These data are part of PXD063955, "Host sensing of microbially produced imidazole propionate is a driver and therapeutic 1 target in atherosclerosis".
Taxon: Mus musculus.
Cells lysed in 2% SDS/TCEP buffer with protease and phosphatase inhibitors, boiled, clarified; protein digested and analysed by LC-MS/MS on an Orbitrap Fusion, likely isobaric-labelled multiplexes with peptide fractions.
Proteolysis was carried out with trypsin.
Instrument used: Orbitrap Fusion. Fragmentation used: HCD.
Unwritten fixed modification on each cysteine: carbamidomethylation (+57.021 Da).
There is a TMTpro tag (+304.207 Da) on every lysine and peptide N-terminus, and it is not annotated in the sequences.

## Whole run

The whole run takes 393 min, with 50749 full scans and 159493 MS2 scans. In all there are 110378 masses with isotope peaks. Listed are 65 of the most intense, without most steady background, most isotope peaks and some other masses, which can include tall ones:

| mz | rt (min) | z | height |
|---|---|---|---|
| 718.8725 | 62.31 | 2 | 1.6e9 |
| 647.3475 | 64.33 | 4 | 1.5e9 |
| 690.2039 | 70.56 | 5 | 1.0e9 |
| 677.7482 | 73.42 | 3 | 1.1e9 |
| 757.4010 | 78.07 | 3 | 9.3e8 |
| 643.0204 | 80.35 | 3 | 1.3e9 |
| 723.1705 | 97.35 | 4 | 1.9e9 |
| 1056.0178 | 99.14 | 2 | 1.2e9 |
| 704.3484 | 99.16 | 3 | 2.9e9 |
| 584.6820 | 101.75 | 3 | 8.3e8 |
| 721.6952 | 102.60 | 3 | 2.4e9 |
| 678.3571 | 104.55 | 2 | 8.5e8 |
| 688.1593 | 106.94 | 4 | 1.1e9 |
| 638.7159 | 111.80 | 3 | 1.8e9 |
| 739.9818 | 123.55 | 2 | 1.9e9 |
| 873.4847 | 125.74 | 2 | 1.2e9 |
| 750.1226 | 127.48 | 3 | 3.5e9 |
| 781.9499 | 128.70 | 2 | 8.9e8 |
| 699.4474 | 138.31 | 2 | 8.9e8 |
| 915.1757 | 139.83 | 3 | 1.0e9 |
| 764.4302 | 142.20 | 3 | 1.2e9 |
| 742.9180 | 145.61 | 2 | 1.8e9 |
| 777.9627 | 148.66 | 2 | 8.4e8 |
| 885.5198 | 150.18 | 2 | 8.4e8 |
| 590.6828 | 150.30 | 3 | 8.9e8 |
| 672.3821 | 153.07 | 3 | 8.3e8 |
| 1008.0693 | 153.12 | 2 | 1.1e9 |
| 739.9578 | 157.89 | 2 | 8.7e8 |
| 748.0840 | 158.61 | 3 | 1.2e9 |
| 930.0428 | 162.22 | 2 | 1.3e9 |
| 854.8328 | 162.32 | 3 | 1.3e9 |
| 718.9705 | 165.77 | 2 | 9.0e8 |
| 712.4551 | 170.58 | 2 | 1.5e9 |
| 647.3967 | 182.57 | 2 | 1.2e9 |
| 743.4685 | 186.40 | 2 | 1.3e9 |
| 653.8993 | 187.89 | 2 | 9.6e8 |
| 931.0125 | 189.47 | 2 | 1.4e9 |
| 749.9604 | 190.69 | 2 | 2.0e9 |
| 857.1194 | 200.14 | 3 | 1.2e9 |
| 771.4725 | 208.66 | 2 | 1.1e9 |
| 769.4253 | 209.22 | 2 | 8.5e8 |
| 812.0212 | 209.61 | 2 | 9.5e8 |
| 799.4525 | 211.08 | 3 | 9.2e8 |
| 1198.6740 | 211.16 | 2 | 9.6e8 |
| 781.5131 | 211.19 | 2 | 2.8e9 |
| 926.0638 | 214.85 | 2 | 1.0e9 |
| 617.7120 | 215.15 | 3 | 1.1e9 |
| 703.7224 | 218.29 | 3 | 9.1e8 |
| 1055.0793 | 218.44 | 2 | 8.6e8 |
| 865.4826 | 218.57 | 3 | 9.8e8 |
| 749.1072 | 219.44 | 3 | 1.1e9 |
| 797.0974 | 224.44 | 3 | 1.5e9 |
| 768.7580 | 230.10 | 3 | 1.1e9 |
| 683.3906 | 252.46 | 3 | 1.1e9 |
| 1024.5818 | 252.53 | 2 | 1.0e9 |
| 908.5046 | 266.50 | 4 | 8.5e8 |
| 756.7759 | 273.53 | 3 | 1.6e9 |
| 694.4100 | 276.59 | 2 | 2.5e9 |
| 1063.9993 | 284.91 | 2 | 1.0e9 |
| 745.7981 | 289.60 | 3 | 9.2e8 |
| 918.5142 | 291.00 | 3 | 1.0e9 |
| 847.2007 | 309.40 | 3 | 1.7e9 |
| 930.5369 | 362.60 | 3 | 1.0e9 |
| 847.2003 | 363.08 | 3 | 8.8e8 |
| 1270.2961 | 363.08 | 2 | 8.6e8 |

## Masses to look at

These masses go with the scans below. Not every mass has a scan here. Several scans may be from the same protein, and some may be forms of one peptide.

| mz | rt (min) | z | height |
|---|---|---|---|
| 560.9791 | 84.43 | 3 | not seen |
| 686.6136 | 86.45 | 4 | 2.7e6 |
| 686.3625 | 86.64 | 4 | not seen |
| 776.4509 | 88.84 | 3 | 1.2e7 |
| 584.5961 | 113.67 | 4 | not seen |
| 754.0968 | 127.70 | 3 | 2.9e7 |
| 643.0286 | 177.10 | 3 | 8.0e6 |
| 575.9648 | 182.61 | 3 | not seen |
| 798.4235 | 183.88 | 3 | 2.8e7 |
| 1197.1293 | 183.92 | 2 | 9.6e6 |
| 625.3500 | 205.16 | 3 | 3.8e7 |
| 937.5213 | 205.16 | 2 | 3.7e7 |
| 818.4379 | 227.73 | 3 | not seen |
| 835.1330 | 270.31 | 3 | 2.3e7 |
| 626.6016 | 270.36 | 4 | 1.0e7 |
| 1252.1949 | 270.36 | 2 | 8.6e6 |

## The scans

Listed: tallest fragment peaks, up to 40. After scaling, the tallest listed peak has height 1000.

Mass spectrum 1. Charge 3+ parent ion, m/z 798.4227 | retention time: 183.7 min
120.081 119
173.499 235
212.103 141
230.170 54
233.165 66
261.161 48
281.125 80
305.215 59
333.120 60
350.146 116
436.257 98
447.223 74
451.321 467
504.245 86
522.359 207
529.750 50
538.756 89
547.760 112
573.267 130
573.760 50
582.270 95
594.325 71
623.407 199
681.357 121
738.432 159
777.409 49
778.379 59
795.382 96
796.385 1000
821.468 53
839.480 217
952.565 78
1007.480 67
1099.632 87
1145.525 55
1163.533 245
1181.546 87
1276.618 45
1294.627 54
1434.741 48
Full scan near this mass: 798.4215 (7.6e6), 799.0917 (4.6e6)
Assignments:
451.321	y1
522.359	y2
623.407	y3
738.432	y4
839.480	y5
952.565	y6
1099.632	y7
436.257	b1
594.325	b3
681.357	b4
796.385	b5
1007.480	b7
1181.546	b9
1294.627	b10
821.468	y5-H2O
778.379	b5-H2O
1163.533	b9-H2O
1276.618	b10-H2O
212.103	PN internal
233.165	IF-CO internal
261.161	IF internal
120.081	immonium F
305.215	whole tag
Potential peptides:
1. MSASDPNSSIFLTDTAK | very strong, 99%
From: Tryptophan--tRNA ligase, cytoplasmic (Wars1, P32921)

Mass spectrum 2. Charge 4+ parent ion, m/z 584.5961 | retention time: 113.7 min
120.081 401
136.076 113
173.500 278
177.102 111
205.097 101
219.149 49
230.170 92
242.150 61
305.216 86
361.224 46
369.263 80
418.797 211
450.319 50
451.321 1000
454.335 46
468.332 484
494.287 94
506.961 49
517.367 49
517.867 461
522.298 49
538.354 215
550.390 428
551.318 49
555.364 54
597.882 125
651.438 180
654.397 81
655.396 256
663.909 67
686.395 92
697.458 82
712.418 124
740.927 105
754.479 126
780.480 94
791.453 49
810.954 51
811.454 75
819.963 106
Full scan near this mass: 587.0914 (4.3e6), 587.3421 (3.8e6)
Assignments:
451.321	y1
550.390	y2
697.458	y3
754.479	y4
369.263	b1^2
418.797	b2^2
468.332	b3^2
517.867	b4^2
597.882	b5^2
655.396	b6^2
712.418	b7^2
740.927	b8^2
791.453	b9^2
819.963	b10^2
810.954	b10-H2O^2
811.454	b10-NH3^2
177.102	GF-CO internal
205.097	GF internal
120.081	immonium F
305.216	whole tag
Potential peptides:
1. KVVVCDNGTGFVK | very strong, 99%
From: Actin-related protein 2 (Actr2, P61161)

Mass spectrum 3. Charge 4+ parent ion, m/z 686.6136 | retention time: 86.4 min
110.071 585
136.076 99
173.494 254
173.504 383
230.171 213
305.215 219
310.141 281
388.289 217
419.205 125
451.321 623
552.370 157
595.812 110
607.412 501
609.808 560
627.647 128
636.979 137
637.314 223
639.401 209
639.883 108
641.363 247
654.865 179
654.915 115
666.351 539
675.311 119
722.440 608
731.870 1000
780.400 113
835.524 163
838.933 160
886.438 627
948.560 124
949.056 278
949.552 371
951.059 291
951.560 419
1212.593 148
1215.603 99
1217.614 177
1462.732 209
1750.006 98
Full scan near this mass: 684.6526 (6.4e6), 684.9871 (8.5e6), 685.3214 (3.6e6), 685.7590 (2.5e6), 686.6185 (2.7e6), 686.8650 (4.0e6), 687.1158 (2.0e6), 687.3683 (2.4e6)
Assignments:
451.321	y1
607.412	y3
722.440	y4
835.524	y5
641.363	y9^2
609.808	b8^2
666.351	b9^2
1462.732	b10
731.870	b10^2
780.400	b11^2
886.438	b13^2
636.979	b14^3
310.141	PPD internal
675.311	PPDHLN(deam) internal
110.071	immonium H
305.215	whole tag
637.314	b14^3 13C
Potential peptides:
1. AANREENEIMPPDHLN(deam)GVK | very strong, 99%
From: 45 kDa calcium-binding protein (Sdf4, Q61112)

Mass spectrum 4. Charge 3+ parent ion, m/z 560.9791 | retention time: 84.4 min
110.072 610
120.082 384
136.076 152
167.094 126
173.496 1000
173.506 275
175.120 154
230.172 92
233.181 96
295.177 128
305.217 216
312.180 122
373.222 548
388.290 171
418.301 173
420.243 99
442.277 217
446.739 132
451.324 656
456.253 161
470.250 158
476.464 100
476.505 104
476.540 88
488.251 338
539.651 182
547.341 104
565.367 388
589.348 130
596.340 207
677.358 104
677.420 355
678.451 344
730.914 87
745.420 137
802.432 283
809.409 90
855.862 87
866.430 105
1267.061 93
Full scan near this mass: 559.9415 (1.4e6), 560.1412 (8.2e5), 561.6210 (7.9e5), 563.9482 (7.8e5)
Assignments:
451.324	y1
565.367	y2
678.451	y3
418.301	b1
547.341	b2
809.409	b4
866.430	b5
802.432	b5-CH4SO
539.651	precursor-CH4SO^3
110.072	immonium H
305.217	whole tag
Potential peptides:
1. LEM(ox)DGHLNK | very strong, 99%
From: 45 kDa calcium-binding protein (Sdf4, Q61112)

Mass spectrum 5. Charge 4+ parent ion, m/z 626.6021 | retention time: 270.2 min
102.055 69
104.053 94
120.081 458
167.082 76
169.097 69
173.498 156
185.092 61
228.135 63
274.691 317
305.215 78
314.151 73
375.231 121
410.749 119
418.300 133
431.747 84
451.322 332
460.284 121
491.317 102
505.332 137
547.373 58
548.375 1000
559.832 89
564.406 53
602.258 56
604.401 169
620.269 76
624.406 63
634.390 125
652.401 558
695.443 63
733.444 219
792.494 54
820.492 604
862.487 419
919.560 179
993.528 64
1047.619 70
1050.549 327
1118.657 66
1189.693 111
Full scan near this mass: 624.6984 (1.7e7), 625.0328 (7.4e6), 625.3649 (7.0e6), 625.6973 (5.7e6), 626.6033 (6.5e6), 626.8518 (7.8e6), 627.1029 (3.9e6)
Assignments:
451.322	y1
548.375	y2
274.691	y2^2
695.443	y3
418.300	b1
505.332	b2
652.401	b3
820.492	b5
919.560	b6
1047.619	b7
1118.657	b8
1189.693	b9
634.390	b3-H2O
624.406	a3
792.494	a5
167.082	PS-H2O internal
169.097	PA internal
185.092	PS internal
228.135	VQ internal
620.269	PSFSNS internal
120.081	immonium F
305.215	whole tag
Potential peptides:
1. ISFPAVQAAPSFSNSFPK | very strong, 99%
From: Tryptophan--tRNA ligase, cytoplasmic (Wars1, P32921)

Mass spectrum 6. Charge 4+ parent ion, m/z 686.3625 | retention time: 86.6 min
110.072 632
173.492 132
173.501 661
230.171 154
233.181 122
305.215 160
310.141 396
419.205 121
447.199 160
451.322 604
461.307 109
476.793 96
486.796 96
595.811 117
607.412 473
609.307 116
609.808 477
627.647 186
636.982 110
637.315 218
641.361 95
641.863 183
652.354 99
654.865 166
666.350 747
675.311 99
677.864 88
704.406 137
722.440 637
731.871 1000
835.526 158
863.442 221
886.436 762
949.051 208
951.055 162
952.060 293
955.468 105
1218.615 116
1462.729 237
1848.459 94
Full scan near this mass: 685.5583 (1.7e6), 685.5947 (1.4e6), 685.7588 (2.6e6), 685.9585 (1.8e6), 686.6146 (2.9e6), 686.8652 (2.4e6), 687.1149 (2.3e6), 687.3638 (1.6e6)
Against scan 3, the neutral mass is about 1.00 Da lighter. Recurring here: that scan's b8^2, b9^2, b10, b10^2, b13^2, b14^3, y1 and y3.
Assignments:
451.322	y1
607.412	y3
1218.615	b8
609.808	b8^2
666.350	b9^2
1462.729	b10
731.871	b10^2
886.436	b13^2
636.982	b14^3
310.141	PPD internal
447.199	PPDH internal
110.072	immonium H
305.215	whole tag
637.315	b14^3 13C
Potential peptides:
1. AANREENEIMPPDHLNGVK | strong, 90%
From: 45 kDa calcium-binding protein (Sdf4, Q61112)

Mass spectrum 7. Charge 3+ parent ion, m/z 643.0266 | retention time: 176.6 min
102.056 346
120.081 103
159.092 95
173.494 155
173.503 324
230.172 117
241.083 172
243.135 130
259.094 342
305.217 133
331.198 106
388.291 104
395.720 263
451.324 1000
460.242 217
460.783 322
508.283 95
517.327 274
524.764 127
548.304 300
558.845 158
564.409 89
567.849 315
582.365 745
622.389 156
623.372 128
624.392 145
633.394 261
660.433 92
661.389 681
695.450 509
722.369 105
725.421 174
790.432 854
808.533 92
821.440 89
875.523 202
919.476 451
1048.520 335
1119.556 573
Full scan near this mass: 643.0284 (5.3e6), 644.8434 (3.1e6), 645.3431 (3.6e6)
Assignments:
451.324	y1
582.365	y2
695.450	y3
808.533	y4
548.304	b2
661.389	b3
790.432	b4
919.476	b5
1048.520	b6
1119.556	b7
633.394	a3
241.083	EE-H2O internal
243.135	LE internal
259.094	EE internal
102.056	immonium E
305.217	whole tag
Potential peptides:
1. ENLEEEAIIMK | very strong, 99%
From: NADH dehydrogenase [ubiquinone] 1 alpha subcomplex subunit 13 (Ndufa13, Q9ERS2)

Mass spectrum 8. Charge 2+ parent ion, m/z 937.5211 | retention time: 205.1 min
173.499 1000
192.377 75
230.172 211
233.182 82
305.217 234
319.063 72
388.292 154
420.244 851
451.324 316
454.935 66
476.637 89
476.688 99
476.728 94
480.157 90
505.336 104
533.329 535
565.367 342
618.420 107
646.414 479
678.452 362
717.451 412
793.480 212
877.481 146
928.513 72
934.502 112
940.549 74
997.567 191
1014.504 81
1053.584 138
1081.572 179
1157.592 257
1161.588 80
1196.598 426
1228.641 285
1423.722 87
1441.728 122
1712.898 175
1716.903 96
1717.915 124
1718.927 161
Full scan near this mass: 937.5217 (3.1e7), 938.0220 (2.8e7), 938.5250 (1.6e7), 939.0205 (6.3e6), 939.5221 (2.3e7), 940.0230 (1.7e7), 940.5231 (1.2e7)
Assignments:
451.324	y1
565.367	y2
678.452	y3
793.480	y4
940.549	y5
997.567	y6
1157.592	y7
1228.641	y8
420.244	b1
533.329	b2
646.414	b3
717.451	b4
877.481	b5
934.502	b6
1081.572	b7
1196.598	b8
1423.722	b10
505.336	a2
618.420	a3
1053.584	a7
928.513	precursor-H2O^2
480.157	CGFD internal
305.217	whole tag
Potential peptides:
1. DIIACGFDINK | very strong, 99%
From: Tryptophan--tRNA ligase, cytoplasmic (Wars1, P32921)

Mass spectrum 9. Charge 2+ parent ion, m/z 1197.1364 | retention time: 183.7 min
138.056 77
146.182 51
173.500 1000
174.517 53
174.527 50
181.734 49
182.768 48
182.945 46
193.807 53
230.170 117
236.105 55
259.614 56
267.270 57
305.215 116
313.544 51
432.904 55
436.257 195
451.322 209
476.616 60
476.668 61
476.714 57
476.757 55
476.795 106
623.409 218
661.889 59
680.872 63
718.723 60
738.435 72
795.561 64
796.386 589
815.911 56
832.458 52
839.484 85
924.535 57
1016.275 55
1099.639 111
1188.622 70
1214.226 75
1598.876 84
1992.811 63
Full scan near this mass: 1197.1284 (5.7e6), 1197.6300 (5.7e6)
The same neutral mass as scan 1, at another charge and at about the same time. Recurring here: that scan's b1, b5, y1, y3, y4, y5 and y7.
Assignments:
451.322	y1
623.409	y3
738.435	y4
839.484	y5
1099.639	y7
436.257	b1
796.386	b5
1188.622	precursor-NH3^2
305.215	whole tag
Potential peptides:
1. MSASDPNSSIFLTDTAK | strong, 90%
From: Tryptophan--tRNA ligase, cytoplasmic (Wars1, P32921)

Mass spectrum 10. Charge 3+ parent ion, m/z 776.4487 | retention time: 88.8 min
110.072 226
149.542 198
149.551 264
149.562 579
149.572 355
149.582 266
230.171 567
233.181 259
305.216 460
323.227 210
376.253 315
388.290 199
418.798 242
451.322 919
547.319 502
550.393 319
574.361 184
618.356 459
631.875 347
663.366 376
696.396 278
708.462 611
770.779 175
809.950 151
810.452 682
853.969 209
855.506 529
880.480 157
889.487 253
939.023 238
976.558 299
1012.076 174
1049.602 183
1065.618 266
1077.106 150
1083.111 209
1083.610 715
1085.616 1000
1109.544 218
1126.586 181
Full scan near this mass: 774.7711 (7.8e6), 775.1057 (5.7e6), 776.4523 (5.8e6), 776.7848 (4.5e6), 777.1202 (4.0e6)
Assignments:
451.322	y1
550.393	y2
708.462	y4
1065.618	y7
855.506	y10^2
976.558	y13^2
376.253	b1
547.319	b3
618.356	b4
574.361	b6^2
631.875	b7^2
696.396	b8^2
810.452	b10^2
853.969	b11^2
889.487	b12^2
939.023	b13^2
880.480	b12-H2O^2
770.779	precursor-NH3^3
305.216	whole tag
Potential peptides:
1. AGNAPKDEIDSAVK | very strong, 99%
From: Tryptophan--tRNA ligase, cytoplasmic (Wars1, P32921)

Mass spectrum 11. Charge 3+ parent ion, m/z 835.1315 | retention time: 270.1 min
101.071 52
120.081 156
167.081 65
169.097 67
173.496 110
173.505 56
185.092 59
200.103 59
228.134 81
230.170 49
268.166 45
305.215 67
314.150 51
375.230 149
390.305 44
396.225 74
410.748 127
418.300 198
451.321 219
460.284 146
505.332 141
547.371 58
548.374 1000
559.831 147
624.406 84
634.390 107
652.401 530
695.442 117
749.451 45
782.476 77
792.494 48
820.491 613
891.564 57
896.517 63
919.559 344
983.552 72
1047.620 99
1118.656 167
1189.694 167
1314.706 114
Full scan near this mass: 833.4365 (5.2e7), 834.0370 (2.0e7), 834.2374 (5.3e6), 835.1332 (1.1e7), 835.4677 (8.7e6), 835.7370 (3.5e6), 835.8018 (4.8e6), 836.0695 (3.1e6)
The same neutral mass as scan 5, in a different charge state and at about the same time. Shared peaks include scan 5's b5, b6, b7, b8, b9, y1, y2 and y3.
Assignments:
451.321	y1
548.374	y2
695.442	y3
782.476	y4
896.517	y5
983.552	y6
1314.706	y9
418.300	b1
505.332	b2
652.401	b3
749.451	b4
820.491	b5
919.559	b6
1047.620	b7
1118.656	b8
1189.694	b9
634.390	b3-H2O
390.305	a1
624.406	a3
792.494	a5
891.564	a6
167.081	PS-H2O internal
169.097	PA internal
185.092	PS internal
200.103	QA internal
228.134	VQ internal
268.166	PAV internal
396.225	PAVQ internal
101.071	immonium Q
120.081	immonium F
305.215	whole tag
Potential peptides:
1. ISFPAVQAAPSFSNSFPK | very strong, 99%
From: Tryptophan--tRNA ligase, cytoplasmic (Wars1, P32921)

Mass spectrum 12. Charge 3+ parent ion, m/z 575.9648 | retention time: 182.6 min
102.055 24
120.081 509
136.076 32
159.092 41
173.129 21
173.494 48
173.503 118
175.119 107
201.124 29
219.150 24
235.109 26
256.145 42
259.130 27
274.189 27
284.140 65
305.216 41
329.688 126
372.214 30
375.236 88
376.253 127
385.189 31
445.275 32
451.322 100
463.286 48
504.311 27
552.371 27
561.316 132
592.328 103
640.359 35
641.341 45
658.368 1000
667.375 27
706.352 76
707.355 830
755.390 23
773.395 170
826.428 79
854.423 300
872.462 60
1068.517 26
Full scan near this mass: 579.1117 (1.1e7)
Assignments:
175.119	y1
274.189	y2
375.236	y3
561.316	y4
658.368	y5
329.688	y5^2
773.395	y6
872.462	y7
376.253	b1
463.286	b2
592.328	b3
707.355	b4
854.423	b5
1068.517	b7
640.359	y5-H2O
641.341	y5-NH3
755.390	y6-H2O
445.275	b2-H2O
826.428	a5
173.129	TV-CO internal
201.124	TV internal
256.145	PW-CO internal
284.140	PW internal
385.189	PWT internal
102.055	immonium E
120.081	immonium F
159.092	immonium W
305.216	whole tag
Potential peptides:
1. ASEDFVDPWTVR | very strong, 99%
From: Tryptophan--tRNA ligase, cytoplasmic (Wars1, P32921)

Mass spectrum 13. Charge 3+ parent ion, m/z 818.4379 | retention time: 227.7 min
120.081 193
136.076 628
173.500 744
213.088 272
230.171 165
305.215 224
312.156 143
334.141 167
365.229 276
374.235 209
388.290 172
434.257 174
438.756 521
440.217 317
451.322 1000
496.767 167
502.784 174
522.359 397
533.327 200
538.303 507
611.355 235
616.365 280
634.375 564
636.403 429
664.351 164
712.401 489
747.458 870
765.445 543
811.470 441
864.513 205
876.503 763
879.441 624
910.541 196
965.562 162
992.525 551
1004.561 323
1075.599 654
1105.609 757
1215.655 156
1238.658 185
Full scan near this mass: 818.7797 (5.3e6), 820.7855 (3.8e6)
Assignments:
451.322	y1
522.359	y2
636.403	y3
765.445	y4
864.513	y5
965.562	y6
1215.655	y8
533.327	b2
634.375	b3
747.458	b4
876.503	b5
1004.561	b6
1075.599	b7
1238.658	b8
616.365	b3-H2O
136.076	immonium Y
305.215	whole tag
Potential peptides:
1. DLTLEQAYSYTVENAK | very strong, 99%
From: Tryptophan--tRNA ligase, cytoplasmic (Wars1, P32921)
Another precursor seems to contribute: ETESQLLPDVGAVVTCK [z=3] - y2 611.355, b3 664.351, y3 712.401, y4 811.470, b5 879.441, y5 910.541, b6 992.525, b7 1105.609

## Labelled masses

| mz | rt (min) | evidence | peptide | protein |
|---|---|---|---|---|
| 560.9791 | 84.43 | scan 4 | LEM(ox)DGHLNK | Sdf4 |
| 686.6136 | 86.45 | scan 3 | AANREENEIMPPDHLN(deam)GVK | Sdf4 |
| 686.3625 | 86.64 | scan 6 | AANREENEIMPPDHLNGVK | Sdf4 |
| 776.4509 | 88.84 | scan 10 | AGNAPKDEIDSAVK | Wars1 |
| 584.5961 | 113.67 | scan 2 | KVVVCDNGTGFVK | Actr2 |
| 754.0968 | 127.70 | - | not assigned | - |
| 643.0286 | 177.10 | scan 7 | ENLEEEAIIMK | Ndufa13 |
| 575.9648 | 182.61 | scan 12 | ASEDFVDPWTVR | Wars1 |
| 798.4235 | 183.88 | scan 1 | MSASDPNSSIFLTDTAK | Wars1 |
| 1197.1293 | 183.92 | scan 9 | MSASDPNSSIFLTDTAK | Wars1 |
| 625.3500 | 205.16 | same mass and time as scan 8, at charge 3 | DIIACGFDINK | Wars1 |
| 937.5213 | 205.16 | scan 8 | DIIACGFDINK | Wars1 |
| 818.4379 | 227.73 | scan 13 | DLTLEQAYSYTVENAK | Wars1 |
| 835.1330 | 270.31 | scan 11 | ISFPAVQAAPSFSNSFPK | Wars1 |
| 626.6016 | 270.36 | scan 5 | ISFPAVQAAPSFSNSFPK | Wars1 |
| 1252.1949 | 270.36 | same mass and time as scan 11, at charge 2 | ISFPAVQAAPSFSNSFPK | Wars1 |

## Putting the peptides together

- Scans 1, 5, 8, 9, 10, 11, 12 and 13: 6 peptides of Tryptophan--tRNA ligase, cytoplasmic (Wars1, P32921). These scans cover residues 32-45, 84-95, 209-235, 282-299 and 354-370 of its 481 residues.
- Scans 3, 4 and 6: 2 peptides of 45 kDa calcium-binding protein (Sdf4, Q61112). These scans cover residues 47-74 of its 361 residues.